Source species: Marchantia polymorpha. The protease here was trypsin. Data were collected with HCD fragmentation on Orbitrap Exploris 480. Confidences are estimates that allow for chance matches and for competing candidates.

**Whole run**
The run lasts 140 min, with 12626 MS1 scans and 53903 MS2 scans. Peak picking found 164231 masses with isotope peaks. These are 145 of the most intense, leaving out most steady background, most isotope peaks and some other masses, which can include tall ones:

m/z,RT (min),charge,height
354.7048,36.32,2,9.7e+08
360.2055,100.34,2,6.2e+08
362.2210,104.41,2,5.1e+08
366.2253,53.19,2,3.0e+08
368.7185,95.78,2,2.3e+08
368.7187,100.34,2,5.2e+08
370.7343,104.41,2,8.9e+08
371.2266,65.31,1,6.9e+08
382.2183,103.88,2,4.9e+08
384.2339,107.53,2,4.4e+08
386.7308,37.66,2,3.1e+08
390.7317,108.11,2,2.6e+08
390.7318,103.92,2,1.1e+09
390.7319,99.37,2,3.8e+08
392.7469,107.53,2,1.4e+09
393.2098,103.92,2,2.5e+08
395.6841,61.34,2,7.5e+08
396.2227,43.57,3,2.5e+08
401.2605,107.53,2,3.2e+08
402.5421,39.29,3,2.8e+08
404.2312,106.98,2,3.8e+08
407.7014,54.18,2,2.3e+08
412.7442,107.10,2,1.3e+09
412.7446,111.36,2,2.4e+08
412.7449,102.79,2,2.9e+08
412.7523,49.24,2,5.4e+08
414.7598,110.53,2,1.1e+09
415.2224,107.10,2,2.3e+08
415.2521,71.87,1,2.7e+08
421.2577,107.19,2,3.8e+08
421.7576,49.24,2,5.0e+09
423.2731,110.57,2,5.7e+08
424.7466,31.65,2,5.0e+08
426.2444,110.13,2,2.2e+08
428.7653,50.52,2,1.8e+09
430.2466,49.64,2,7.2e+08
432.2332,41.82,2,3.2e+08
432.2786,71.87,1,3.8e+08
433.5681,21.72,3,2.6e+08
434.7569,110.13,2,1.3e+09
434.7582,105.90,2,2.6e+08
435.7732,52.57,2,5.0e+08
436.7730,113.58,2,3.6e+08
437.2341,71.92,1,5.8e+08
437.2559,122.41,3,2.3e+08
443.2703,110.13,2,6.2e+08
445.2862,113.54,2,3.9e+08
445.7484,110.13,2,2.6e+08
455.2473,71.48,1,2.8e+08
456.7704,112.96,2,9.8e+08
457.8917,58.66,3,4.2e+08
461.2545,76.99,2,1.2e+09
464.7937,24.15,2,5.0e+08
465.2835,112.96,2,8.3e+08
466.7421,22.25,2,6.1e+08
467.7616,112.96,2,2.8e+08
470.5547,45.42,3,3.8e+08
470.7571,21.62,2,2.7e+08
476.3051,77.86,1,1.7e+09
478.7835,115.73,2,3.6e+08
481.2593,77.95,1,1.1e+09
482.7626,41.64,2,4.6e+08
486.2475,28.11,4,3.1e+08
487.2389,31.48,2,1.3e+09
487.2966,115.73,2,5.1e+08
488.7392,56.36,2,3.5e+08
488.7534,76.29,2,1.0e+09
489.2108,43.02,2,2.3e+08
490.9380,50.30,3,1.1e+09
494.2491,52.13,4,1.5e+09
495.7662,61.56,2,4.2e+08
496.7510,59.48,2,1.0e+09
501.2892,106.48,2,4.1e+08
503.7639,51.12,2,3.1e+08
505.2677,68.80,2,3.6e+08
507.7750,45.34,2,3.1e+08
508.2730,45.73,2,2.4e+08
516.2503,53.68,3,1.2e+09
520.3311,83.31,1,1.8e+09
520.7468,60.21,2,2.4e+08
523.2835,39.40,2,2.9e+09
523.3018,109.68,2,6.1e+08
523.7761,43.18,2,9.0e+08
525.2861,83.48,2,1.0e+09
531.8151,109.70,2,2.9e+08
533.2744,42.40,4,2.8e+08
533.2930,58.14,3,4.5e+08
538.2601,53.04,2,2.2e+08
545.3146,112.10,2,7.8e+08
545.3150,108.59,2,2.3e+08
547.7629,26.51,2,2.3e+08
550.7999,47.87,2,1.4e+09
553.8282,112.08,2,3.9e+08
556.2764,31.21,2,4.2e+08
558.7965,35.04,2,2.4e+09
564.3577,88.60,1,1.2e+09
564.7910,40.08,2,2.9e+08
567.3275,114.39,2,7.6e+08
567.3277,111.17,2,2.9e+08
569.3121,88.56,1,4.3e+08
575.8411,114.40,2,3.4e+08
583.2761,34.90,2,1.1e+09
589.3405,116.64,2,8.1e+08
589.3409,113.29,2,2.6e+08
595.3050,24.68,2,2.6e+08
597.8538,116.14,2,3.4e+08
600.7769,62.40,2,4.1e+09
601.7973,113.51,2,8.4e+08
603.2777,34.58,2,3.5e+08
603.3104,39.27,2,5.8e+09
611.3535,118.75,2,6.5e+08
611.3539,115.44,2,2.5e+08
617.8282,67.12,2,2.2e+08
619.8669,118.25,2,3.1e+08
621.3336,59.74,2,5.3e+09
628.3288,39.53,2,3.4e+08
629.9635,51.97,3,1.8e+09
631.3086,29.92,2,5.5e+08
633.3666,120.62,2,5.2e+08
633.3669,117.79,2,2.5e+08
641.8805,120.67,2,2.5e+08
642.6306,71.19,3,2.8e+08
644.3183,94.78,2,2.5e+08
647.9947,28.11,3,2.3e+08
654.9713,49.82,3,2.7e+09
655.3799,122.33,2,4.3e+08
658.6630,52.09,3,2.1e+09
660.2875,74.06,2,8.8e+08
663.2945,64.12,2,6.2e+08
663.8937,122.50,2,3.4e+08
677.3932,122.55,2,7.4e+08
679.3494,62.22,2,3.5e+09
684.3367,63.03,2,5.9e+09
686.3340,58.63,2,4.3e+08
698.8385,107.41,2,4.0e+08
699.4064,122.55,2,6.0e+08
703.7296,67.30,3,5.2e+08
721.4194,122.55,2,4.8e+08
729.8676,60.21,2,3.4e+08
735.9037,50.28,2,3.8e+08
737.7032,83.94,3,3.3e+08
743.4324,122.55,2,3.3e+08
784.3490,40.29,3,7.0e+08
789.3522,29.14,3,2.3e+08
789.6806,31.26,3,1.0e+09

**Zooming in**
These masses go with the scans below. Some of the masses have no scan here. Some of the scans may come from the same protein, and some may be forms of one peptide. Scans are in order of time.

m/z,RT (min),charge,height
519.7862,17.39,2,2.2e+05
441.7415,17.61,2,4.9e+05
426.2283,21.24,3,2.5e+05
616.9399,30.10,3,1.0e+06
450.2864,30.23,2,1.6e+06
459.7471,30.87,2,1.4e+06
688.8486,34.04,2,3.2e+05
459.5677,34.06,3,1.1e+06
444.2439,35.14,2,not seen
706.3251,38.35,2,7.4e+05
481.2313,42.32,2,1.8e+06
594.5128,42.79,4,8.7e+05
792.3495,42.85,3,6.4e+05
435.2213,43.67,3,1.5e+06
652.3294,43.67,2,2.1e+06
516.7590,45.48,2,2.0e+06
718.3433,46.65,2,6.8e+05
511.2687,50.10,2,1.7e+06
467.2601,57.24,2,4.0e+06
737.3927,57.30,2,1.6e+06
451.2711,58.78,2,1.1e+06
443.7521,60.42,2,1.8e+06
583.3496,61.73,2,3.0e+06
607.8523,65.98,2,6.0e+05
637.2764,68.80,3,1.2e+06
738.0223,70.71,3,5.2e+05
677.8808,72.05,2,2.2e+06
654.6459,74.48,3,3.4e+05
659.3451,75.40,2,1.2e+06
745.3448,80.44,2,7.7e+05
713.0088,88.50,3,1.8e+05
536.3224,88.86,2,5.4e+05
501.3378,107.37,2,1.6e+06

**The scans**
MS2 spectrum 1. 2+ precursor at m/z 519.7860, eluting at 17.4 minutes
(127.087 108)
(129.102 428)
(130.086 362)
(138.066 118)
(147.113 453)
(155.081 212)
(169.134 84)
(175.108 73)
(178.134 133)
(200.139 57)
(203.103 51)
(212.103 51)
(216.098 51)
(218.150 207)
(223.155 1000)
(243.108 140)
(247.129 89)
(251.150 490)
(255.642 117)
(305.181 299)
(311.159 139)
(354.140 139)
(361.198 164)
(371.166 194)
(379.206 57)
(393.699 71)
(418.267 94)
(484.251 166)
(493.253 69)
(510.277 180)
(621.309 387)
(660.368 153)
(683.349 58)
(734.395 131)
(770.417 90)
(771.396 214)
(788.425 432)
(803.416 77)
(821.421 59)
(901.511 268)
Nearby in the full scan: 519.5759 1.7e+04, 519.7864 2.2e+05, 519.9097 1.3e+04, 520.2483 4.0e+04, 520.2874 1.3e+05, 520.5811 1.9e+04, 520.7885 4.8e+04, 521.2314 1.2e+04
Peak assignments:
- y1, 147.113
- y2, 218.150
- y3, 305.181
- y4, 418.267
- y6, 660.368
- y7, 788.425
- y8, 901.511
- b2, 251.150
- b3, 379.206
- b4, 493.253
- b4(2+), 247.129
- b5, 621.309
- b5(2+), 311.159
- b6, 734.395
- b7, 821.421
- y1-H2O, 129.102
- y1-NH3, 130.086
- y2-H2O, 200.139
- y7-H2O, 770.417
- y7-NH3, 771.396
- b3-H2O, 361.198
- b7-H2O, 803.416
- a2, 223.155
- internal-QN, 243.108
- internal-QNQ, 371.166
- internal-IQNQ, 484.251
Possible sequences: {"HIQNQISAK": "99%"}

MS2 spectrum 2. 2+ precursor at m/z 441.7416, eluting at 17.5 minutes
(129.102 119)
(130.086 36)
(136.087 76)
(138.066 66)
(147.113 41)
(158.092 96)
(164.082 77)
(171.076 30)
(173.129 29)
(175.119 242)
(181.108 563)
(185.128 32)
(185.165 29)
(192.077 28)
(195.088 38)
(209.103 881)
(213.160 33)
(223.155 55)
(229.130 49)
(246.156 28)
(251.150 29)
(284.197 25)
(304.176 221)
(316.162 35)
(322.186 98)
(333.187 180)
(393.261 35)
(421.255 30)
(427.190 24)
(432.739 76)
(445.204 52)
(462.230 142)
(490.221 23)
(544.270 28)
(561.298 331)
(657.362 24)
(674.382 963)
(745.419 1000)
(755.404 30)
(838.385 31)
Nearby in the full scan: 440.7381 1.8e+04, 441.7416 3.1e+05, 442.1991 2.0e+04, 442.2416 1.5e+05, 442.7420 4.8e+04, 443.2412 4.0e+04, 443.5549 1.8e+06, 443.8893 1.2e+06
Peak assignments:
- y1, 175.119
- y2, 246.156
- y3, 333.187
- y4, 462.230
- y5, 561.298
- y6, 674.382
- y7, 745.419
- b2, 209.103
- b3, 322.186
- b4, 421.255
- y1-NH3, 158.092
- y2-NH3, 229.130
- y3-NH3, 316.162
- y4-NH3, 445.204
- y5-NH3, 544.270
- y6-NH3, 657.362
- b3-H2O, 304.176
- a2, 181.108
- a4, 393.261
- prec-H2O(2+), 432.739
- internal-AL, 185.128
- internal-LV-CO, 185.165
- internal-LV, 213.160
- internal-ALV, 284.197
Possible sequences: {"HALVESAR": "99%"}

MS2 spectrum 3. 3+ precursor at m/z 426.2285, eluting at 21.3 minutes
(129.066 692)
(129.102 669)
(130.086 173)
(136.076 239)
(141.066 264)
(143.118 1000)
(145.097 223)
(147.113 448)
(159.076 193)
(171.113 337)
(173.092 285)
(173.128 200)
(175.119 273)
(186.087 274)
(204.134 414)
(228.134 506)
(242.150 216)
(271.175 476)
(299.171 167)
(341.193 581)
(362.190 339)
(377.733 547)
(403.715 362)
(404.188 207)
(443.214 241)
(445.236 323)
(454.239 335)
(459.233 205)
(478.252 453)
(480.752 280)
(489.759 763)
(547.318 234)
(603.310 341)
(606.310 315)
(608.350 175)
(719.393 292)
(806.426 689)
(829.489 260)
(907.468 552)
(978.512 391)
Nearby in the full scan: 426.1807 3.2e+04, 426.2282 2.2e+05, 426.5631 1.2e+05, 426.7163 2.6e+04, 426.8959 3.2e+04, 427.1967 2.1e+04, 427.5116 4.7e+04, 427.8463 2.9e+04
Peak assignments:
- y1, 147.113
- y2, 204.134
- y3, 341.193
- y4, 478.252
- y5, 606.310
- y6, 719.393
- y7, 806.426
- y7(2+), 403.715
- y8, 907.468
- y8(2+), 454.239
- y9, 978.512
- y9(2+), 489.759
- b2, 129.066
- b3, 186.087
- b4, 299.171
- y1-H2O, 129.102
- y1-NH3, 130.086
- y8-H2O(2+), 445.236
- y9-H2O(2+), 480.752
- a4, 271.175
- internal-GI-CO, 143.118
- internal-AT-CO, 145.097
- internal-GI, 171.113
- internal-AT, 173.092
- internal-GGI, 228.134
- internal-IQ, 242.150
Possible sequences: {"AGGIATSIQHHGK": "99%"}

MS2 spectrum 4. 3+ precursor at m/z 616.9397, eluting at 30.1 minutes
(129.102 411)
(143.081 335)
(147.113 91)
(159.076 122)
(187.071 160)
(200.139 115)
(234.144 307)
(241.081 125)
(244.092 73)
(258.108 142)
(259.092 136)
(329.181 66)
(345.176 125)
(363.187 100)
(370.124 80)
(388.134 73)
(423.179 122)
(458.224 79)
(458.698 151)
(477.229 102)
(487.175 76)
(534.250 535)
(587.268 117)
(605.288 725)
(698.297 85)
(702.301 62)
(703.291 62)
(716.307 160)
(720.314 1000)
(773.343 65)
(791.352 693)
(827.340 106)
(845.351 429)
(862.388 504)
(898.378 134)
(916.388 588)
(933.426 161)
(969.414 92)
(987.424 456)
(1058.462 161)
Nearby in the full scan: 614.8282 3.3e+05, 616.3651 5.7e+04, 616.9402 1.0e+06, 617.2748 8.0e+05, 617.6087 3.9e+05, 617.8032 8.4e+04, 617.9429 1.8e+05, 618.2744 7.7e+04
Peak assignments:
- y1, 147.113
- y2, 234.144
- y3, 363.187
- y4, 477.229
- y5, 534.250
- y6, 605.288
- y7, 720.314
- y8, 791.352
- y9, 862.388
- y10, 933.426
- b2, 200.139
- b3, 329.181
- b4, 458.224
- b5, 587.268
- b6, 716.307
- b7, 845.351
- b7(2+), 423.179
- b8, 916.388
- b8(2+), 458.698
- b9, 987.424
- b10, 1058.462
- y1-H2O, 129.102
- y3-H2O, 345.176
- y7-H2O, 702.301
- y7-NH3, 703.291
- y8-H2O, 773.343
- b6-H2O, 698.297
- b7-H2O, 827.340
- b8-H2O, 898.378
- b9-H2O, 969.414
- internal-AA, 143.081
- internal-AD-CO, 159.076
- internal-AD, 187.071
- internal-EE-H2O, 241.081
- internal-NE, 244.092
- internal-AAD, 258.108
- internal-EE, 259.092
- internal-EEE-H2O, 370.124
- internal-EEE, 388.134
Possible sequences: {"AKEEEEEAAAADAGNESK": "99%"}

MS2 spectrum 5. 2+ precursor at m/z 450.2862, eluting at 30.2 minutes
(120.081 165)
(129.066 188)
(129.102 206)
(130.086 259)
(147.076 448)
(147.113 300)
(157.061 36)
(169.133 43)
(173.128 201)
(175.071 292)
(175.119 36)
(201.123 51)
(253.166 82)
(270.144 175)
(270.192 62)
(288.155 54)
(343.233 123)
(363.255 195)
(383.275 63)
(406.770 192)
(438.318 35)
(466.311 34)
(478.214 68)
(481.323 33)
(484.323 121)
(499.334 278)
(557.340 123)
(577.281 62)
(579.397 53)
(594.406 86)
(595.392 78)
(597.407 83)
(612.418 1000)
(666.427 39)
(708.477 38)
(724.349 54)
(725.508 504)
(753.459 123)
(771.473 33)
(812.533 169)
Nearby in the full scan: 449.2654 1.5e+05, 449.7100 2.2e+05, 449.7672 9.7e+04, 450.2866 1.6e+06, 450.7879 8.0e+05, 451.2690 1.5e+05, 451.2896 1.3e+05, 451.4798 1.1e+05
Peak assignments:
- y1, 147.113
- y3, 343.233
- y4, 499.334
- y5, 612.418
- y6, 725.508
- y6(2+), 363.255
- y7, 812.533
- y7(2+), 406.770
- b2, 175.071
- b3, 288.155
- b5, 557.340
- b7, 753.459
- y1-H2O, 129.102
- y1-NH3, 130.086
- y4-H2O, 481.323
- y5-NH3, 595.392
- y6-NH3, 708.477
- b2-H2O, 157.061
- b3-H2O, 270.144
- a2, 147.076
- internal-SI-CO, 173.128
- internal-SI, 201.123
- internal-LR, 270.192
- internal-ILR, 383.275
- internal-LRPV, 466.311
Possible sequences: {"SSILRPVK": "99%"}

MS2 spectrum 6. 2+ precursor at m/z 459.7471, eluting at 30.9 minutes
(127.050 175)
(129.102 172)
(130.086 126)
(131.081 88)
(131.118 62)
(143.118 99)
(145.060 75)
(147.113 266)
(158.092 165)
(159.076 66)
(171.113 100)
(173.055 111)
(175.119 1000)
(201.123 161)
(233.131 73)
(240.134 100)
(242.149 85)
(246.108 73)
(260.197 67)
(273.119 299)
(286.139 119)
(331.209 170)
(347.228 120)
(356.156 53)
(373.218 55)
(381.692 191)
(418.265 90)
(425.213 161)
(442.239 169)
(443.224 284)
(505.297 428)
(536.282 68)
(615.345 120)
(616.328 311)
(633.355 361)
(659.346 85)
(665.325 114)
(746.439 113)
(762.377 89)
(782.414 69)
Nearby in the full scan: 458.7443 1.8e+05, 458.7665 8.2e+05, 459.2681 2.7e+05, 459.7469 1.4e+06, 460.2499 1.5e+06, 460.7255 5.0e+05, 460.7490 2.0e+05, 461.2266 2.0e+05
Peak assignments:
- y1, 147.113
- y2, 260.197
- y3, 347.228
- y4, 418.265
- y5, 505.297
- y6, 633.355
- y7, 746.439
- b2, 173.055
- b3, 286.139
- y1-H2O, 129.102
- y1-NH3, 130.086
- y4-NH3(2+), 201.123
- y6-H2O, 615.345
- y6-NH3, 616.328
- a2, 145.060
- internal-SAS, 246.108
Possible sequences: {"GDIQSASIK": "99%"}

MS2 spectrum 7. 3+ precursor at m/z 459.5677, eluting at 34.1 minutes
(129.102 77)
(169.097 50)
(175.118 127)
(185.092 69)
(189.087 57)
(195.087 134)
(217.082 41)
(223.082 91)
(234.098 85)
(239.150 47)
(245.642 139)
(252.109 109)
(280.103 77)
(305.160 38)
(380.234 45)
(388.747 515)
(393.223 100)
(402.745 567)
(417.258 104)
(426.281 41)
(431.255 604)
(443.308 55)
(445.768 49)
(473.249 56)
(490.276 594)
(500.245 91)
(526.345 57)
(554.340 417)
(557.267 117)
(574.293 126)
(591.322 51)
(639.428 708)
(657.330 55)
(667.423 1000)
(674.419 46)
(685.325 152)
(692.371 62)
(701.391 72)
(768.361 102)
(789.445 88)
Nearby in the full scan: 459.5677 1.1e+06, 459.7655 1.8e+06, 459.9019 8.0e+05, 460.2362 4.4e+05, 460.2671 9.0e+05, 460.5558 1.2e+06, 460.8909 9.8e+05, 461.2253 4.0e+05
Peak assignments:
- y1, 175.118
- y3, 393.223
- y4, 490.276
- y4(2+), 245.642
- y5, 591.322
- y6, 692.371
- b4, 500.245
- b5, 557.267
- b6, 685.325
- y2-NH3, 305.160
- y4-NH3, 473.249
- y5-NH3, 574.293
- b2-NH3, 239.150
- b7-H2O, 768.361
- a6, 657.330
Possible sequences: {"VREDGQTTPAFR": "99%"}

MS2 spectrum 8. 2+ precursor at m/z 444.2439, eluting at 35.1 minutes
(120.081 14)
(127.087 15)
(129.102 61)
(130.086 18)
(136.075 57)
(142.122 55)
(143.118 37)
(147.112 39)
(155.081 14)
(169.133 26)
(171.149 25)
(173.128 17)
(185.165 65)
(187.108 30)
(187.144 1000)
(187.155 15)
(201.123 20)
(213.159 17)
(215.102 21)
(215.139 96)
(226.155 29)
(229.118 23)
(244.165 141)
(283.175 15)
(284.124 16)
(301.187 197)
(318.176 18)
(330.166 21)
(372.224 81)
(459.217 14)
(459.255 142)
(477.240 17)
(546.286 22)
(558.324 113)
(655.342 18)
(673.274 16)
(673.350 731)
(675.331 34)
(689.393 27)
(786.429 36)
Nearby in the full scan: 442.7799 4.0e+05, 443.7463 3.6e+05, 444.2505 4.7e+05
Peak assignments:
- y1, 147.112
- y2, 244.165
- y3, 301.187
- y4, 372.224
- y5, 459.255
- y6, 558.324
- y7, 673.350
- y8, 786.429
- b2, 215.139
- b3, 330.166
- y1-H2O, 129.102
- y1-NH3, 130.086
- y2-H2O, 226.155
- y3-H2O, 283.175
- y7-H2O, 655.342
- a2, 187.144
- internal-GP-CO, 127.087
- internal-GP, 155.081
- internal-VS, 187.108
- internal-ID-CO, 201.123
- internal-DV, 215.102
- internal-ID, 229.118
Possible sequences: {"TIDVSAGPK": "99%"}

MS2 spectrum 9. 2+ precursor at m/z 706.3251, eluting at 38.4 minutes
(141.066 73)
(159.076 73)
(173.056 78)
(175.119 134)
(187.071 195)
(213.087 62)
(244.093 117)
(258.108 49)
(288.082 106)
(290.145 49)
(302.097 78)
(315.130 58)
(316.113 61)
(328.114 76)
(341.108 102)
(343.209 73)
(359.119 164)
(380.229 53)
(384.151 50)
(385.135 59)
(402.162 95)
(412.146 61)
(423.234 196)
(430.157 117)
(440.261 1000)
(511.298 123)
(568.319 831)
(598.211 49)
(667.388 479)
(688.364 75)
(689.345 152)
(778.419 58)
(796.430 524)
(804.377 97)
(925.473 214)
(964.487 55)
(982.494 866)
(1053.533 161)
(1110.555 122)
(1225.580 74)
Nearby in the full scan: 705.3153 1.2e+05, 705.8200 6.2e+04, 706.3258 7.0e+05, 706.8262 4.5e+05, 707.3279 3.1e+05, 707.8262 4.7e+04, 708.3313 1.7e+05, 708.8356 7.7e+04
Peak assignments:
- y1, 175.119
- y3, 343.209
- y4, 440.261
- y5, 511.298
- y6, 568.319
- y7, 667.388
- y8, 796.430
- y9, 925.473
- y10, 982.494
- y11, 1053.533
- y12, 1110.555
- y13, 1225.580
- b2, 187.071
- b3, 302.097
- b4, 359.119
- b5, 430.157
- y4-NH3, 423.234
- y8-H2O, 778.419
- y10-H2O, 964.487
- b4-H2O, 341.108
- b5-H2O, 412.146
- b7-H2O, 598.211
- a2, 159.076
- a5, 402.162
- internal-DG, 173.056
- internal-DGA, 244.093
- internal-AGE, 258.108
- internal-DDG, 288.082
- internal-GAGE, 315.130
- internal-GEE, 316.113
Possible sequences: {"ADDGAGEEVGAPPAR": "99%"}

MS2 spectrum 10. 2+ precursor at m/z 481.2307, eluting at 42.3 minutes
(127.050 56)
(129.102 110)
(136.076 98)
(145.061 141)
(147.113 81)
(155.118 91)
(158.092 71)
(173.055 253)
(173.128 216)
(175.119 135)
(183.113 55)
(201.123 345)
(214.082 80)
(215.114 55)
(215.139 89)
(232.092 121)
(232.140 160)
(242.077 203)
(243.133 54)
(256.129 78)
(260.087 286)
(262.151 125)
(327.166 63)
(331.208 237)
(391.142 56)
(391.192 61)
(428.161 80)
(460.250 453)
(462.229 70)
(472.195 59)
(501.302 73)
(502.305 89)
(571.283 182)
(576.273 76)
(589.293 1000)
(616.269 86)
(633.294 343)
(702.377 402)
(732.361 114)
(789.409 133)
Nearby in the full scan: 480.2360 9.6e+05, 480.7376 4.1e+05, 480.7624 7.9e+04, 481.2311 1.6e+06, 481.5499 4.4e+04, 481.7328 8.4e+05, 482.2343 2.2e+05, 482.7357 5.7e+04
Peak assignments:
- y1, 175.119
- y2, 232.140
- y3, 331.208
- y4, 460.250
- y5, 589.293
- y6, 702.377
- y7, 789.409
- b2, 173.055
- b3, 260.087
- y1-NH3, 158.092
- y2-NH3, 215.114
- y5-H2O, 571.283
- b3-H2O, 242.077
- a2, 145.061
- a3, 232.092
- internal-SL-CO, 173.128
- internal-SL-H2O, 183.113
- internal-SL, 201.123
- internal-LE-CO, 215.139
- internal-LE, 243.133
Possible sequences: {"DGSLEEVGR": "99%"}

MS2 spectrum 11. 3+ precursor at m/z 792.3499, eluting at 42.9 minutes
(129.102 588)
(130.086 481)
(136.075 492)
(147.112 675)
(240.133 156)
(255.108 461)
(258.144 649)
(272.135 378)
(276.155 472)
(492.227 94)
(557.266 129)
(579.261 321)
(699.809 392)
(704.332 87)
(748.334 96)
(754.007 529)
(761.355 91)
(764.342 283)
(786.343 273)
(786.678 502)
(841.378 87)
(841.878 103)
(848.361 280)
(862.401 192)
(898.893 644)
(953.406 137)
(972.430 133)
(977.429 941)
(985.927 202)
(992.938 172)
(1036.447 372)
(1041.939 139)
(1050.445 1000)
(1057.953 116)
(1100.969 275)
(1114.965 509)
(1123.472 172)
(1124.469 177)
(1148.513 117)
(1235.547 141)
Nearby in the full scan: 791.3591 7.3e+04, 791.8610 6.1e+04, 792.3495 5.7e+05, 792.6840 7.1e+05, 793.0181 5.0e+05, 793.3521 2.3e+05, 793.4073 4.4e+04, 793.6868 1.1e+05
Peak assignments:
- y1, 147.112
- y2, 276.155
- y4, 492.227
- y5, 579.261
- y8, 848.361
- y11, 1148.513
- y12, 1235.547
- y13(2+), 699.809
- y18(2+), 953.406
- y21(3+), 754.007
- b2, 272.135
- b5, 557.266
- b6, 704.332
- b7, 761.355
- b8, 862.401
- b9, 977.429
- b14(2+), 764.342
- b16(2+), 841.378
- b17(2+), 898.893
- b19(2+), 985.927
- b20(2+), 1050.445
- b21(2+), 1114.965
- y1-H2O, 129.102
- y1-NH3, 130.086
- y2-H2O, 258.144
- b2-NH3, 255.108
- b10-NH3, 1123.472
- b20-NH3(2+), 1041.939
- prec-H2O(3+), 786.343
- prec-NH3(3+), 786.678
- imm(Y), 136.075
- b16(2+)+i, 841.878
- b10-NH3+i, 1124.469
Possible sequences: {"DRPTSFGTDYSSGRPGDSSEEK": "99%"}

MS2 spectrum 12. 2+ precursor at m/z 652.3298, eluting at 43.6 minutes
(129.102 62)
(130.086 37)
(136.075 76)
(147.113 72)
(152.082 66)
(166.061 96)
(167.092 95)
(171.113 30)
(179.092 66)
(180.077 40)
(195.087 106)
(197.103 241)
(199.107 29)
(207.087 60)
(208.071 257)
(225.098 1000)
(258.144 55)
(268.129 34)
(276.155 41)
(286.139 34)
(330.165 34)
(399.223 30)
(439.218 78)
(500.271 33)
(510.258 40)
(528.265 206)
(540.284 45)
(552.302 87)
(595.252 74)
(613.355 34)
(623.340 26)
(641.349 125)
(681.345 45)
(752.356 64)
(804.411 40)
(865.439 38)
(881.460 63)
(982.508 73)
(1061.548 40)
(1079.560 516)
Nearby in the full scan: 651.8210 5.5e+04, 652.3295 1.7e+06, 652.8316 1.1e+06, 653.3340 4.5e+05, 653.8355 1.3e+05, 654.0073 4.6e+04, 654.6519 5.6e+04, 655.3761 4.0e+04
Peak assignments:
- y1, 147.113
- y2, 276.155
- y3, 439.218
- y4, 552.302
- y5, 681.345
- y7, 881.460
- y8, 982.508
- y9, 1079.560
- y9(2+), 540.284
- b2, 225.098
- b7, 752.356
- b8, 865.439
- y1-H2O, 129.102
- y1-NH3, 130.086
- y2-H2O, 258.144
- y9-H2O, 1061.548
- b2-H2O, 207.087
- a2, 197.103
- internal-PT-CO, 171.113
- internal-PT, 199.107
- internal-PTS-H2O, 268.129
- internal-PTS, 286.139
- internal-SLE, 330.165
- internal-PTSL, 399.223
- internal-PTSLE, 528.265
- internal-PTSLEI, 641.349
- imm(Y), 136.075
Possible sequences: {"SHPTSLEIYEK": "99%"}

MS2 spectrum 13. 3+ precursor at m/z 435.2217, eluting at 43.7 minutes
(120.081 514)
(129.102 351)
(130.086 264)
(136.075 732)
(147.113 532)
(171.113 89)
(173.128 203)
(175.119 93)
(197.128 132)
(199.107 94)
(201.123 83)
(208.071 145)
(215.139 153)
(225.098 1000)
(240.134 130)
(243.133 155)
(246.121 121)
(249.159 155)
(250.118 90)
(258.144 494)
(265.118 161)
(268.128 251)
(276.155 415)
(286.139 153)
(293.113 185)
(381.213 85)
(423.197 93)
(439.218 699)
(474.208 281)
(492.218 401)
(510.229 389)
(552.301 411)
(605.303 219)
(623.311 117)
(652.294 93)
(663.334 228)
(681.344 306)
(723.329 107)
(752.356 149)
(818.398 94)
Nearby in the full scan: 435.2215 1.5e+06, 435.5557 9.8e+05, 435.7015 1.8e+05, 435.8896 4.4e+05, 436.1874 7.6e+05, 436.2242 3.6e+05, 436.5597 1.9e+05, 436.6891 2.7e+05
The same neutral mass as scan 12, at another charge and at about the same time. Recurring here: scan 12's b2, b7, y1, y2, y3, y4 and y5.
Peak assignments:
- y1, 147.113
- y2, 276.155
- y3, 439.218
- y4, 552.301
- y5, 681.344
- b2, 225.098
- b4, 423.197
- b5, 510.229
- b6, 623.311
- b7, 752.356
- y1-H2O, 129.102
- y1-NH3, 130.086
- y2-H2O, 258.144
- y5-H2O, 663.334
- b5-H2O, 492.218
- b6-H2O, 605.303
- internal-PT-CO, 171.113
- internal-SL-CO, 173.128
- internal-PT, 199.107
- internal-SL, 201.123
- internal-LE-CO, 215.139
- internal-LE, 243.133
- internal-YE-CO, 265.118
- internal-PTS-H2O, 268.128
- internal-PTS, 286.139
- internal-YE, 293.113
- imm(Y), 136.075
Possible sequences: {"SHPTSLEIYEK": "99%"}

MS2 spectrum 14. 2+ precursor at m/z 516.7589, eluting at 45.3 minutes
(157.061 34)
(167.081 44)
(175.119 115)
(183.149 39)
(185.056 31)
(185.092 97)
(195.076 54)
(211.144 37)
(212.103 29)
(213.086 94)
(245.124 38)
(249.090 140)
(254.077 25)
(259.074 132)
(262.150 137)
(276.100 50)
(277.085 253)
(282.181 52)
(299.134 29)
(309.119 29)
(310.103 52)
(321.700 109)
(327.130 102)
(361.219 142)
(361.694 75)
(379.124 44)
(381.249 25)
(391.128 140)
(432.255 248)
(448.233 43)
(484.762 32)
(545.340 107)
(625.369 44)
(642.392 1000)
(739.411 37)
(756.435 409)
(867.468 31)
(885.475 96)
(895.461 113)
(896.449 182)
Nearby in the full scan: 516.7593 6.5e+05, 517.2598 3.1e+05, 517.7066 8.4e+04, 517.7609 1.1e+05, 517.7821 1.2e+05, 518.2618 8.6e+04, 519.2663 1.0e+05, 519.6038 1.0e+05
Peak assignments:
- y1, 175.119
- y2, 262.150
- y3, 361.219
- y4, 432.255
- y5, 545.340
- y6, 642.392
- y6(2+), 321.700
- y7, 756.435
- y8, 885.475
- b2, 277.085
- b3, 391.128
- y2-NH3, 245.124
- y6-NH3, 625.369
- y7-NH3, 739.411
- y8-H2O, 867.468
- b2-CH4SO, 213.086
- b2-H2O, 259.074
- b3-CH4SO, 327.130
- a2, 249.090
- prec-CH4SO(2+), 484.762
- internal-PL-CO, 183.149
- internal-PL, 211.144
- internal-NP, 212.103
- internal-PLA, 282.181
- internal-PLAV, 381.249
Possible sequences: {"M(ox)ENPLAVSR": "99%"}

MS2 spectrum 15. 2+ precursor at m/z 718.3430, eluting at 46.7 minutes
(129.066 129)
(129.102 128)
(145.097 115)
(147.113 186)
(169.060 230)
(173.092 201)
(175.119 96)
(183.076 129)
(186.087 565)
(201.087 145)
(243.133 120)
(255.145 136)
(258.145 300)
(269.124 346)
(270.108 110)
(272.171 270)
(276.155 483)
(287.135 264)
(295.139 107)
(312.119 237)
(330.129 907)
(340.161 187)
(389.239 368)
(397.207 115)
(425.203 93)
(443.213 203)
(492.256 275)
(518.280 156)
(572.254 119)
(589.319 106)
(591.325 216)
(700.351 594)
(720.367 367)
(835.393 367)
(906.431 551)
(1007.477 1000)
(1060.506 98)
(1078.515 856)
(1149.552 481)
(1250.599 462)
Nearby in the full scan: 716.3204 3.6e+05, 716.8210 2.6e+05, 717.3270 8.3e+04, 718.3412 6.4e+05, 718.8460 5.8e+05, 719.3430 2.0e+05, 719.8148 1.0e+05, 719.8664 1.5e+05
Peak assignments:
- y1, 175.119
- y2, 272.171
- y4, 492.256
- y5, 591.325
- y6, 720.367
- y7, 835.393
- y8, 906.431
- y9, 1007.477
- y10, 1078.515
- y11, 1149.552
- y12, 1250.599
- b2, 186.087
- b3, 287.135
- y2-NH3, 255.145
- y10-H2O, 1060.506
- b2-NH3, 169.060
- b3-H2O, 269.124
- b3-NH3, 270.108
- b4-H2O, 340.161
- internal-TA-CO, 145.097
- internal-TA, 173.092
Possible sequences: {"GQTAATADEVGYPR": "99%"}

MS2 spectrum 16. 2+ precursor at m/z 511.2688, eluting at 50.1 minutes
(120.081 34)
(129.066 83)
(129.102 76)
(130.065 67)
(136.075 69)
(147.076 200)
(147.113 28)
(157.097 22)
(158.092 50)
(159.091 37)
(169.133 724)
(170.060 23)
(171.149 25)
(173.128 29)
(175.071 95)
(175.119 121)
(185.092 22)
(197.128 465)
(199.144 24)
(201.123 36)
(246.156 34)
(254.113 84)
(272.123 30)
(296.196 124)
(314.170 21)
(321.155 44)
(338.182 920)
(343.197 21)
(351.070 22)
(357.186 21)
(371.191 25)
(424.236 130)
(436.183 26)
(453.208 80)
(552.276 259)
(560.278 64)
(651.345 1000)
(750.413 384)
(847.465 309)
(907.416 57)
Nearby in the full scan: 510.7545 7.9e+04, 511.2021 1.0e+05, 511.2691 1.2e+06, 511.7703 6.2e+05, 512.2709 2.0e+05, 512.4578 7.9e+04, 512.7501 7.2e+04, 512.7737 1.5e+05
Peak assignments:
- y1, 175.119
- y2, 338.182
- y3, 453.208
- y4, 552.276
- y5, 651.345
- y6, 750.413
- y7, 847.465
- y7(2+), 424.236
- b2, 175.071
- b3, 272.123
- b4, 371.191
- y1-NH3, 158.092
- y2-NH3, 321.155
- y3-NH3, 436.183
- b3-H2O, 254.113
- a2, 147.076
- a4, 343.197
- internal-SP-CO, 157.097
- internal-PV-CO, 169.133
- internal-VV-CO, 171.149
- internal-SP, 185.092
- internal-PV, 197.128
- internal-VV, 199.144
- internal-PVV, 296.196
- internal-VVD, 314.170
- imm(Y), 136.075
Possible sequences: {"SSPVVVDYR": "99%"}

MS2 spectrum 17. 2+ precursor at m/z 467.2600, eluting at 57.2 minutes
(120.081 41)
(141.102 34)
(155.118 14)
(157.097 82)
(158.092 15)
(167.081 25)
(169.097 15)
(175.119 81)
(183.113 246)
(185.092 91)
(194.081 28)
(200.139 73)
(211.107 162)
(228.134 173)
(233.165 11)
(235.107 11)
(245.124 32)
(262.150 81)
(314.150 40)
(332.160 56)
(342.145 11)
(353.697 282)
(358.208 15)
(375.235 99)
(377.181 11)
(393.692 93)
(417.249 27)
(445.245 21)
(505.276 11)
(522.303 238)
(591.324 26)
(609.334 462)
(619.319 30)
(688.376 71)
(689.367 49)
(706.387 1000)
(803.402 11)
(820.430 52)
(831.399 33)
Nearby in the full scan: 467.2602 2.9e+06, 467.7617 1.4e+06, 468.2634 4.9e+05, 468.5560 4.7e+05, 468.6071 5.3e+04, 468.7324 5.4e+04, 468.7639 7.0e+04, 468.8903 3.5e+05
Peak assignments:
- y1, 175.119
- y2, 262.150
- y3, 375.235
- y4, 522.303
- y5, 609.334
- y6, 706.387
- y6(2+), 353.697
- y7, 820.430
- b2, 228.134
- y1-NH3, 158.092
- y2-NH3, 245.124
- y3-NH3, 358.208
- y4-NH3, 505.276
- y5-H2O, 591.324
- y6-H2O, 688.376
- y6-NH3, 689.367
- y7-NH3, 803.402
- b2-NH3, 211.107
- a2, 200.139
- internal-PS-CO, 157.097
- internal-PS-H2O, 167.081
- internal-PS, 185.092
- internal-SF, 235.107
- internal-PSF-H2O, 314.150
- internal-PSF, 332.160
- internal-PSFI, 445.245
- imm(F), 120.081
Possible sequences: {"LNPSFISR": "99%"}

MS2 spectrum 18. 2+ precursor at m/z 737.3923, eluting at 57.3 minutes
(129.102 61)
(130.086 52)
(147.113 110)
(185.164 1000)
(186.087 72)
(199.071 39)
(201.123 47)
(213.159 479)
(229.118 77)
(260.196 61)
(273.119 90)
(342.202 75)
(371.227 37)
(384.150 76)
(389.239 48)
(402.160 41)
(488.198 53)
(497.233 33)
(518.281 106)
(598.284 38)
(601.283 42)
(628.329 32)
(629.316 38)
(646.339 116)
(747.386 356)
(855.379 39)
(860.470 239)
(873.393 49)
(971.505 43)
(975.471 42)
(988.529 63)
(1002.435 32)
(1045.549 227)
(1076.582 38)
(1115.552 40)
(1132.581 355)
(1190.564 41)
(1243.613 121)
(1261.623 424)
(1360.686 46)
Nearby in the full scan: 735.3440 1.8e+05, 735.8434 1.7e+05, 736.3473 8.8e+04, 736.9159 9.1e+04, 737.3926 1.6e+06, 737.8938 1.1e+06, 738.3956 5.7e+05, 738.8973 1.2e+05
Peak assignments:
- y1, 147.113
- y2, 260.196
- y3, 389.239
- y4, 518.281
- y5, 646.339
- y6, 747.386
- y7, 860.470
- y8, 988.529
- y9, 1045.549
- y10, 1132.581
- y11, 1261.623
- y12, 1360.686
- b2, 213.159
- b3, 342.202
- y1-H2O, 129.102
- y1-NH3, 130.086
- y3-H2O, 371.227
- y5-H2O, 628.329
- y5-NH3, 629.316
- y8-NH3, 971.505
- y10-NH3, 1115.552
- y11-H2O, 1243.613
- a2, 185.164
- internal-GQ, 186.087
- internal-VE-CO, 201.123
- internal-VE, 229.118
- internal-SGQ, 273.119
- internal-ESGQ, 402.160
- internal-TQEE, 488.198
Possible sequences: {"LVESGQLTQEEIK": "99%"}

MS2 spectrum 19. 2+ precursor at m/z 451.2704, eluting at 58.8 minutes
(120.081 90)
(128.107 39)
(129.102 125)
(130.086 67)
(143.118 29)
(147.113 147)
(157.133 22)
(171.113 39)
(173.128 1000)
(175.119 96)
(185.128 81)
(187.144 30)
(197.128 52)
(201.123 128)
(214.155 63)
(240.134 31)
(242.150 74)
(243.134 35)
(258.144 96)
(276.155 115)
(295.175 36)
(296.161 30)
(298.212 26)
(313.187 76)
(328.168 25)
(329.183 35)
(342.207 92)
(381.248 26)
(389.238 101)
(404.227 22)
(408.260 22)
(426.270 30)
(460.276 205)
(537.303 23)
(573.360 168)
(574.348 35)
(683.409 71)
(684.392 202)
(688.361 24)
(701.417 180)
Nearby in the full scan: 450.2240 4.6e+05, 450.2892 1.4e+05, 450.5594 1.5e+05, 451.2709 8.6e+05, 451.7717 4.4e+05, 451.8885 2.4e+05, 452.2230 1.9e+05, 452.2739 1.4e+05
Peak assignments:
- y1, 147.113
- y2, 276.155
- y3, 389.238
- y4, 460.276
- y5, 573.360
- y6, 701.417
- b2, 201.123
- b3, 329.183
- y1-H2O, 129.102
- y1-NH3, 130.086
- y2-H2O, 258.144
- y6-H2O, 683.409
- y6-NH3, 684.392
- y6-H2O(2+), 342.207
- a2, 173.128
- internal-IA-CO, 157.133
- internal-IA, 185.128
- internal-LQ-CO, 214.155
- internal-LQ, 242.150
- internal-LE, 243.134
- internal-IAL, 298.212
- internal-QIA, 313.187
- internal-LQIA, 426.270
Possible sequences: {"SLQIALEK": "99%"}

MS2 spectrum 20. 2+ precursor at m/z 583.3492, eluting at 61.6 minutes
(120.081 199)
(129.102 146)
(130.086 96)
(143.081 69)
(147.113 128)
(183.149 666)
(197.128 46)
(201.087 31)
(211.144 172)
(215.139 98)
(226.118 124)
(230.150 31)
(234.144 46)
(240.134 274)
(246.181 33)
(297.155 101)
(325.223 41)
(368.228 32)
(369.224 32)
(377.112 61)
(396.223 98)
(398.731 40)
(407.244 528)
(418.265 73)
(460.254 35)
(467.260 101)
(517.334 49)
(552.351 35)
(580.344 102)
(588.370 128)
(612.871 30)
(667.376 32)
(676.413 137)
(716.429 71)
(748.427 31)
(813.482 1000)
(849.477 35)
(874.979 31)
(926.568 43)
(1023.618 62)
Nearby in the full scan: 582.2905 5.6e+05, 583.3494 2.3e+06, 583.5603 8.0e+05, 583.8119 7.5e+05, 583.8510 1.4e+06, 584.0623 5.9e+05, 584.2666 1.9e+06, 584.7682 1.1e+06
Peak assignments:
- y1, 147.113
- y2, 234.144
- y4, 418.265
- y5, 517.334
- y6, 588.370
- y7, 716.429
- y8, 813.482
- y8(2+), 407.244
- y9, 926.568
- y10, 1023.618
- b2, 143.081
- b3, 240.134
- b8, 748.427
- y1-H2O, 129.102
- y1-NH3, 130.086
- y8-NH3(2+), 398.731
- internal-PI-CO, 183.149
- internal-PI, 211.144
- internal-PQ, 226.118
- internal-PQA, 297.155
- internal-PQAV, 396.223
- internal-PQAVA, 467.260
- internal-PQAVAL, 580.344
Possible sequences: {"AAPIPQAVALSK": "99%"}

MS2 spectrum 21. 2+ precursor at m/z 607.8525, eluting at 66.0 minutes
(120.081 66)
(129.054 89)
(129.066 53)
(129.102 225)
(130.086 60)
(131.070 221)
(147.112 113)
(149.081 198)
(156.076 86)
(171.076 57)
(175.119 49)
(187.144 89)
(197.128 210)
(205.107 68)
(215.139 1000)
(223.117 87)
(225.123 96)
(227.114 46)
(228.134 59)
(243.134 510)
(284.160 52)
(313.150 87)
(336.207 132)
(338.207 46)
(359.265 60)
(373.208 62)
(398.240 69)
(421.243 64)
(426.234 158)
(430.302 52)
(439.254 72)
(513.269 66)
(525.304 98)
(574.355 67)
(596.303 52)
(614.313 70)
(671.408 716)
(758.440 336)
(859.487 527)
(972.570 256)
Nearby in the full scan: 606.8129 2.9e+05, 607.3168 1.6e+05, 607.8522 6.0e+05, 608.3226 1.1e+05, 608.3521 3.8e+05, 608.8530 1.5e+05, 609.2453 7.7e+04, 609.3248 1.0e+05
Peak assignments:
- y1, 147.112
- y3, 359.265
- y4, 430.302
- y6, 574.355
- y7, 671.408
- y7(2+), 336.207
- y8, 758.440
- y9, 859.487
- y10, 972.570
- b2, 243.134
- y1-H2O, 129.102
- y1-NH3, 130.086
- y9-H2O(2+), 421.243
- b2-H2O, 225.123
- b3-H2O, 338.207
- b4-H2O, 439.254
- a2, 215.139
- internal-PGSA, 313.150
- internal-PGSAL, 426.234
- internal-PGSALV, 525.304
Possible sequences: {"EIITSPGSALVK": "99%"}

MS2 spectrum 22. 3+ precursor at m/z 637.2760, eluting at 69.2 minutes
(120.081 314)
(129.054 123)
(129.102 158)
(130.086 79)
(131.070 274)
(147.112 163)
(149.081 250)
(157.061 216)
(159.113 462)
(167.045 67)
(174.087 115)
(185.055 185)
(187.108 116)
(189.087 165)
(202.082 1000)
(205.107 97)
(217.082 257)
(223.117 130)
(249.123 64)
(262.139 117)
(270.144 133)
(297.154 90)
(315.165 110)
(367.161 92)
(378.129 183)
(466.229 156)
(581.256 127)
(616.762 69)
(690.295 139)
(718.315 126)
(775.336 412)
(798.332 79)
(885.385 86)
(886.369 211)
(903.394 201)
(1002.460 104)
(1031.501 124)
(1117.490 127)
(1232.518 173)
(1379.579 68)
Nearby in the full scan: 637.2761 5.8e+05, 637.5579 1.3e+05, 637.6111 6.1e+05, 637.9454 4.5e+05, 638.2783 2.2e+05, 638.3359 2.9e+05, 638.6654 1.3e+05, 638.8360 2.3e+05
Peak assignments:
- y1, 147.112
- y2, 262.139
- y3(2+), 205.107
- y4, 466.229
- y5, 581.256
- y6, 718.315
- y7, 775.336
- y8, 903.394
- y9, 1002.460
- y10, 1117.490
- y11, 1232.518
- y11(2+), 616.762
- y12, 1379.579
- y12(2+), 690.295
- y14(2+), 798.332
- b2, 202.082
- b3, 315.165
- y1-H2O, 129.102
- y1-NH3, 130.086
- y8-H2O, 885.385
- y8-NH3, 886.369
- b2-NH3, 185.055
- b3-H2O, 297.154
- a2, 174.087
- internal-SE-CO, 189.087
- internal-SE, 217.082
- internal-FDD, 378.129
- imm(F), 120.081
Possible sequences: {"SNLSEFDDVQGHDGFDK": "99%"}

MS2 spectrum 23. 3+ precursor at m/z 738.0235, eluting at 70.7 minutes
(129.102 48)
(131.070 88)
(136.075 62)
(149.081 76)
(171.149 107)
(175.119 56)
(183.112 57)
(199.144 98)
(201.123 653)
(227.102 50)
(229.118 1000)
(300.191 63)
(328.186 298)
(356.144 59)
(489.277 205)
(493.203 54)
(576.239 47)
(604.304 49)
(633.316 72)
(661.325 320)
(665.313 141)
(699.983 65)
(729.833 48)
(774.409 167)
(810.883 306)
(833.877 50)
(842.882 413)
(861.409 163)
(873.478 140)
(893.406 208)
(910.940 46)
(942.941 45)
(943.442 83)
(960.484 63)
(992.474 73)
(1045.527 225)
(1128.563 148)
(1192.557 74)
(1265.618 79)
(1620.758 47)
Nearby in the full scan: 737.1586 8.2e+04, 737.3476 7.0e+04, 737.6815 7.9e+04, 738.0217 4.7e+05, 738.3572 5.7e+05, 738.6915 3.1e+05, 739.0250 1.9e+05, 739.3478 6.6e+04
Peak assignments:
- y1, 175.119
- y4, 489.277
- y5, 604.304
- y6, 661.325
- y7, 774.409
- y8, 873.478
- y10, 1045.527
- y11, 1192.557
- y12(2+), 665.313
- y13(2+), 729.833
- y15(2+), 842.882
- y16(2+), 893.406
- y17(2+), 942.941
- y18(2+), 992.474
- b2, 229.118
- b3, 328.186
- y11-CH4SO, 1128.563
- y12-CH4SO, 1265.618
- y12-CH4SO(2+), 633.316
- y15-CH4SO, 1620.758
- y15-CH4SO(2+), 810.883
- y15-H2O(2+), 833.877
- y16-CH4SO(2+), 861.409
- y17-CH4SO(2+), 910.940
- a2, 201.123
- a3, 300.191
- internal-VV-CO, 171.149
- internal-VV, 199.144
- internal-PE, 227.102
- internal-PEE, 356.144
- internal-PEEH, 493.203
- y17(2+)+i, 943.442
Possible sequences: {"VEVVTPEEHM(ox)GDVIGDLNSR": "99%"}

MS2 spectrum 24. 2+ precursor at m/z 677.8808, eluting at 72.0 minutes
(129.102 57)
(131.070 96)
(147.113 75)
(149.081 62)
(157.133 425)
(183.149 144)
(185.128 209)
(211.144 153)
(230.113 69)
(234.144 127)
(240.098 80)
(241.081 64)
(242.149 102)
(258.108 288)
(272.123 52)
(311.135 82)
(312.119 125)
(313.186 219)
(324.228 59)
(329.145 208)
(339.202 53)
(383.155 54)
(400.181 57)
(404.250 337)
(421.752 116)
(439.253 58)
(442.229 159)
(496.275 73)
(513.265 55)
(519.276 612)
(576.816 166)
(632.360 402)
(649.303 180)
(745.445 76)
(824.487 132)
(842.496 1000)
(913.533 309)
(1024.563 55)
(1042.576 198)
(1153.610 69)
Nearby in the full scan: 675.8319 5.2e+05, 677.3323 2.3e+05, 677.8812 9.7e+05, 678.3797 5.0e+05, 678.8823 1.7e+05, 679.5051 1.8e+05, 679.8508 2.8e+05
Peak assignments:
- y1, 147.113
- y2, 234.144
- y4, 404.250
- y5, 519.276
- y6, 632.360
- y7, 745.445
- y8, 842.496
- y8(2+), 421.752
- y9, 913.533
- y10, 1042.576
- b2, 185.128
- b3, 313.186
- b4, 442.229
- b5, 513.265
- y1-H2O, 129.102
- y8-H2O, 824.487
- y10-H2O, 1024.563
- y11-NH3, 1153.610
- y11-H2O(2+), 576.816
- a2, 157.133
- internal-PI-CO, 183.149
- internal-PI, 211.144
- internal-QE-CO, 230.113
- internal-QE-H2O, 240.098
- internal-LQ, 242.149
- internal-QE, 258.108
- internal-QEA-H2O, 311.135
- internal-PII, 324.228
- internal-QEA, 329.145
- internal-PIIN(deam), 439.253
- internal-PIIN(deam)G, 496.275
Possible sequences: {"ALQEAPIIN(deam)GLSK": "99%"}

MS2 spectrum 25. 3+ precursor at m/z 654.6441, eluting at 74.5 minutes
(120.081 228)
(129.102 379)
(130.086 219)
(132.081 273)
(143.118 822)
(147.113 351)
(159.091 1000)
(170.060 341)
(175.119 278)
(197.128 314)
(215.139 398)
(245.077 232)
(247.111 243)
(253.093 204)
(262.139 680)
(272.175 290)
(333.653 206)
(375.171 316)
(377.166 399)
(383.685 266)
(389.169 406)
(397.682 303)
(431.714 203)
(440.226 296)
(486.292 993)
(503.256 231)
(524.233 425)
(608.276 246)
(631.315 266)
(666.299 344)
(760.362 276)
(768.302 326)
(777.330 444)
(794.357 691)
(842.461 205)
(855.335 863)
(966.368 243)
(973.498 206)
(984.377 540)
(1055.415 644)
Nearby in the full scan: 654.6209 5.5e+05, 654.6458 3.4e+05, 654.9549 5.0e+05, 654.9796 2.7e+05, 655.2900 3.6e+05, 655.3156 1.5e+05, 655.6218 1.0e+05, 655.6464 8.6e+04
Peak assignments:
- y1, 175.119
- y4, 503.256
- y5, 631.315
- y6, 760.362
- a2, 215.139
Possible sequences: {"EIEIVM(ox)VDEQEQNVDR": "85%", "GLNGSESQSQMENIPLEK selected as M+1": "5%"}

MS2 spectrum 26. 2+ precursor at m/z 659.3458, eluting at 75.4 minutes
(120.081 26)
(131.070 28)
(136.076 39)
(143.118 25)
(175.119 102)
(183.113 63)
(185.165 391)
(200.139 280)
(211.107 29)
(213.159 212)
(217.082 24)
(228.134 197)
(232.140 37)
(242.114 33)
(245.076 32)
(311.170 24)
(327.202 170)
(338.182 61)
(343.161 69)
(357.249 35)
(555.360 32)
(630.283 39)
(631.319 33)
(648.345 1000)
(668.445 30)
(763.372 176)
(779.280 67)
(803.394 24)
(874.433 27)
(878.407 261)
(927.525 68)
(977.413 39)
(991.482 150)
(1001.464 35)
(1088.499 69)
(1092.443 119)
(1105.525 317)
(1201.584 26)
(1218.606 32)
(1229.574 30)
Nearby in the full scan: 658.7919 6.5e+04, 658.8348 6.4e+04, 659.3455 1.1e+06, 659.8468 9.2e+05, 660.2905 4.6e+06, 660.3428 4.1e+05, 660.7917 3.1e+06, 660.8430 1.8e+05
Peak assignments:
- y1, 175.119
- y2, 338.182
- y5, 648.345
- y6, 763.372
- y8, 991.482
- y9, 1105.525
- y10, 1218.606
- b2, 213.159
- b3, 327.202
- y5-NH3, 631.319
- y9-NH3, 1088.499
- y10-NH3, 1201.584
- a2, 185.165
- internal-LN-CO, 200.139
- internal-LN, 228.134
- internal-PNV, 311.170
- internal-NLD, 343.161
- imm(Y), 136.076
Possible sequences: {"VLNLDDPNVYR": "90%"}

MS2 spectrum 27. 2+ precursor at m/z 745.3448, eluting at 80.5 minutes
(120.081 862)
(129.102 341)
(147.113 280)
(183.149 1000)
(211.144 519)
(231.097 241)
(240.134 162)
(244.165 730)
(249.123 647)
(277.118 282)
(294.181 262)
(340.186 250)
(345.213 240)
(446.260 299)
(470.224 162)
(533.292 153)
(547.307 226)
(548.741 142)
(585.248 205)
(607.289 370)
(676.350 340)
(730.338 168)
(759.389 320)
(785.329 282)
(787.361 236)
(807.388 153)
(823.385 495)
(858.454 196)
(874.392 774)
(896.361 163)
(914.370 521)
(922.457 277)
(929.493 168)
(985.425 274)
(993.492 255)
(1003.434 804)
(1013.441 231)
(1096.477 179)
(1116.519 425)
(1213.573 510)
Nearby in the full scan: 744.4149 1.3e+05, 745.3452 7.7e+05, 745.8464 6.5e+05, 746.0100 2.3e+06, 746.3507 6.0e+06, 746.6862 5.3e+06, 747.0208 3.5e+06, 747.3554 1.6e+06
Peak assignments:
- y1, 147.113
- y2, 294.181
- y6, 730.338
- y7, 787.361
- y8, 874.392
- y9, 1003.434
- y10, 1116.519
- y11, 1213.573
- y11(2+), 607.289
- b2, 277.118
- y1-H2O, 129.102
- y9-H2O, 985.425
- a2, 249.123
- internal-PL-CO, 183.149
- internal-PL, 211.144
- internal-EPL, 340.186
- imm(F), 120.081
Possible sequences: {"FEPLESGSGYEFK": "99%"}

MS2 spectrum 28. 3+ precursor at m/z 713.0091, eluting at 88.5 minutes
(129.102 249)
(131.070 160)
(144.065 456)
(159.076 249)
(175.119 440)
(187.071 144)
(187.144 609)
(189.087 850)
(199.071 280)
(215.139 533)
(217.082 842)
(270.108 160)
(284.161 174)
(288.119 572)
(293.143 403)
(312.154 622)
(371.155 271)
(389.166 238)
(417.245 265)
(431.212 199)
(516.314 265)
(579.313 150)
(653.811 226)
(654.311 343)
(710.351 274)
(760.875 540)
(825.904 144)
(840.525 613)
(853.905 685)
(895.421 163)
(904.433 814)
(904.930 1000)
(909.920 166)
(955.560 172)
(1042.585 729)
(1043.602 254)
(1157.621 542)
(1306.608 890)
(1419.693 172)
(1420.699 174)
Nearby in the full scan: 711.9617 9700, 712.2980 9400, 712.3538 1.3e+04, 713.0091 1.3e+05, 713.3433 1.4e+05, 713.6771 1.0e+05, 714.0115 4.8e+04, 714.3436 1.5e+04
Peak assignments:
- y1, 175.119
- y3, 417.245
- y4, 516.314
- y7, 840.525
- y8, 955.560
- y9, 1042.585
- y10, 1157.621
- y10(2+), 579.313
- y11, 1306.608
- y11(2+), 653.811
- y12, 1419.693
- y12(2+), 710.351
- y13(2+), 760.875
- y15(2+), 853.905
- y16(2+), 904.433
- b2, 217.082
- b4, 431.212
- y16-H2O(2+), 895.421
- b2-H2O, 199.071
- b3-H2O, 312.154
- a2, 189.087
- internal-TG, 159.076
- internal-GE, 187.071
- internal-TI-CO, 187.144
- internal-TI, 215.139
- internal-TGE-H2O, 270.108
- internal-TGE, 288.119
- internal-TGET, 389.166
- y11(2+)+i, 654.311
- y16(2+)+i, 904.930
- y12+i, 1420.699
Possible sequences: {"DTITGETLC(mmts)DSDKPVVLER": "99%"}

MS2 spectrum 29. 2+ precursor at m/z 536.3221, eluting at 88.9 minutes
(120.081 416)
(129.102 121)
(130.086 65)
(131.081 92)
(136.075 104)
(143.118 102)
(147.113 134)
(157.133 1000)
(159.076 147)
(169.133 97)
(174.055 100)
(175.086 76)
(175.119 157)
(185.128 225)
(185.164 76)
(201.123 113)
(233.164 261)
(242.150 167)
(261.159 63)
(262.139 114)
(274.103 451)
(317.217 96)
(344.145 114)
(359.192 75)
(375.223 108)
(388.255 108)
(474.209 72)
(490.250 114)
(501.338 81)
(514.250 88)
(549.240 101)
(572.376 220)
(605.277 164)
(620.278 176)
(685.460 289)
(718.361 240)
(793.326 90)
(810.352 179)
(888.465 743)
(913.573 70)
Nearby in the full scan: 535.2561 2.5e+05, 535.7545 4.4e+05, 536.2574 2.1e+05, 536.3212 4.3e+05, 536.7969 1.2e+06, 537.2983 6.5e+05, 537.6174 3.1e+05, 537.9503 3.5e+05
Peak assignments:
- y1, 147.113
- y3, 317.217
- y4, 388.255
- y5, 501.338
- y6, 572.376
- y7, 685.460
- y9, 913.573
- b2, 159.076
- b3, 274.103
- y1-H2O, 129.102
- y1-NH3, 130.086
- a2, 131.081
- internal-LAG, 242.150
Possible sequences: {"TGDIIALAGLK": "99%"}

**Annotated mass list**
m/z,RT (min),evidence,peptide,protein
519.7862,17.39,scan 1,HIQNQISAK,"Elongation factor G, chloroplastic (A0A176W5Y1)"
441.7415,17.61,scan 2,HALVESAR,DUF4704 domain-containing protein (A0AAF6BSM7)
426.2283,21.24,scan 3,AGGIATSIQHHGK,MGS-like domain-containing protein (A0A176VTH2)
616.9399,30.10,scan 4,AKEEEEEAAAADAGNESK,DUF4704 domain-containing protein (A0AAF6BSM7)
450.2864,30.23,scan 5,SSILRPVK,S-acyltransferase (A0A176WMR1)
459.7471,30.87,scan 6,GDIQSASIK,S-acyltransferase (A0A176WMR1)
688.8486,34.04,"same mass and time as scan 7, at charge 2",VREDGQTTPAFR,C2 domain-containing protein (A0A176W2E8)
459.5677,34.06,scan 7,VREDGQTTPAFR,C2 domain-containing protein (A0A176W2E8)
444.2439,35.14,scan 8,TIDVSAGPK,MGS-like domain-containing protein (A0A176VTH2)
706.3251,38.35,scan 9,ADDGAGEEVGAPPAR,DUF4704 domain-containing protein (A0AAF6BSM7)
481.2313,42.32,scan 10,DGSLEEVGR,C2 domain-containing protein (A0A176W2E8)
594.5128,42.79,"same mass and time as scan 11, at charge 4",DRPTSFGTDYSSGRPGDSSEEK,S-acyltransferase (A0A176WMR1)
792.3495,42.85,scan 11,DRPTSFGTDYSSGRPGDSSEEK,S-acyltransferase (A0A176WMR1)
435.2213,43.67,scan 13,SHPTSLEIYEK,"2-oxoglutarate dehydrogenase, mitochondrial (A0A176WDE6)"
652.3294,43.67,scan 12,SHPTSLEIYEK,"2-oxoglutarate dehydrogenase, mitochondrial (A0A176WDE6)"
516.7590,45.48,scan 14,M(ox)ENPLAVSR,S-acyltransferase (A0A176WMR1)
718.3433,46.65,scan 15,GQTAATADEVGYPR,DUF4704 domain-containing protein (A0AAF6BSM7)
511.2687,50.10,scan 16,SSPVVVDYR,DUF4704 domain-containing protein (A0AAF6BSM7)
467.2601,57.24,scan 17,LNPSFISR,S-acyltransferase (A0A176WMR1)
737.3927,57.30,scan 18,LVESGQLTQEEIK,"2-oxoglutarate dehydrogenase, mitochondrial (A0A176WDE6)"
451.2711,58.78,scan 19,SLQIALEK,MGS-like domain-containing protein (A0A176VTH2)
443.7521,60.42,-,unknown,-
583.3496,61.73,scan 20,AAPIPQAVALSK,"2-oxoglutarate dehydrogenase, mitochondrial (A0A176WDE6)"
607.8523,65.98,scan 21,EIITSPGSALVK,C2 domain-containing protein (A0A176W2E8)
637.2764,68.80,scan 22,SNLSEFDDVQGHDGFDK,"2-oxoglutarate dehydrogenase, mitochondrial (A0A176WDE6)"
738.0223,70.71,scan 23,VEVVTPEEHM(ox)GDVIGDLNSR,"Elongation factor G, chloroplastic (A0A176W5Y1)"
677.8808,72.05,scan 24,ALQEAPIIN(deam)GLSK,"2-oxoglutarate dehydrogenase, mitochondrial (A0A176WDE6)"
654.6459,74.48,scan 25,EIEIVM(ox)VDEQEQNVDR,DUF4704 domain-containing protein (A0AAF6BSM7)
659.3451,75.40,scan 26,VLNLDDPNVYR,DUF4704 domain-containing protein (A0AAF6BSM7)
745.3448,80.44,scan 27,FEPLESGSGYEFK,"Elongation factor G, chloroplastic (A0A176W5Y1)"
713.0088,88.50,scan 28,DTITGETLC(mmts)DSDKPVVLER,"Elongation factor G, chloroplastic (A0A176W5Y1)"
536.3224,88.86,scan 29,TGDIIALAGLK,"Elongation factor G, chloroplastic (A0A176W5Y1)"
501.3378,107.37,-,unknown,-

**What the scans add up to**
- Scans 1, 23, 27, 28 and 29: 5 peptides of Elongation factor G, chloroplastic (AXG93_4577s1040, A0A176W5Y1). These scans cover residues 464-493, 606-618, 700-719 and 775-783 of its 790 residues.
- Scans 2, 4, 9, 15, 16, 25 and 26: 7 peptides of DUF4704 domain-containing protein (Mp_6g16270, A0AAF6BSM7). These scans cover residues 18-35, 70-84, 135-142, 229-237, 255-270, 2553-2563 and 2880-2893 of its 3271 residues.
- Scans 3, 8 and 19: 3 peptides of MGS-like domain-containing protein (AXG93_961s1090, A0A176VTH2). These scans cover residues 85-93, 332-344 and 548-555 of its 670 residues.
- Scans 5, 6, 11, 14 and 17: 5 peptides of S-acyltransferase (AXG93_2139s1350, A0A176WMR1). These scans cover residues 535-542, 576-584, 594-615 and 713-729 of its 882 residues.
- Scans 7, 10 and 21: 3 peptides of C2 domain-containing protein (AXG93_4332s1260, A0A176W2E8). These scans cover residues 77-85, 149-160 and 219-230 of its 587 residues.
- Scans 12, 13, 18, 20, 22 and 24: 5 peptides of 2-oxoglutarate dehydrogenase, mitochondrial (AXG93_4188s1010, A0A176WDE6). These scans cover residues 69-80, 540-550, 552-564, 873-889 and 1030-1042 of its 1049 residues.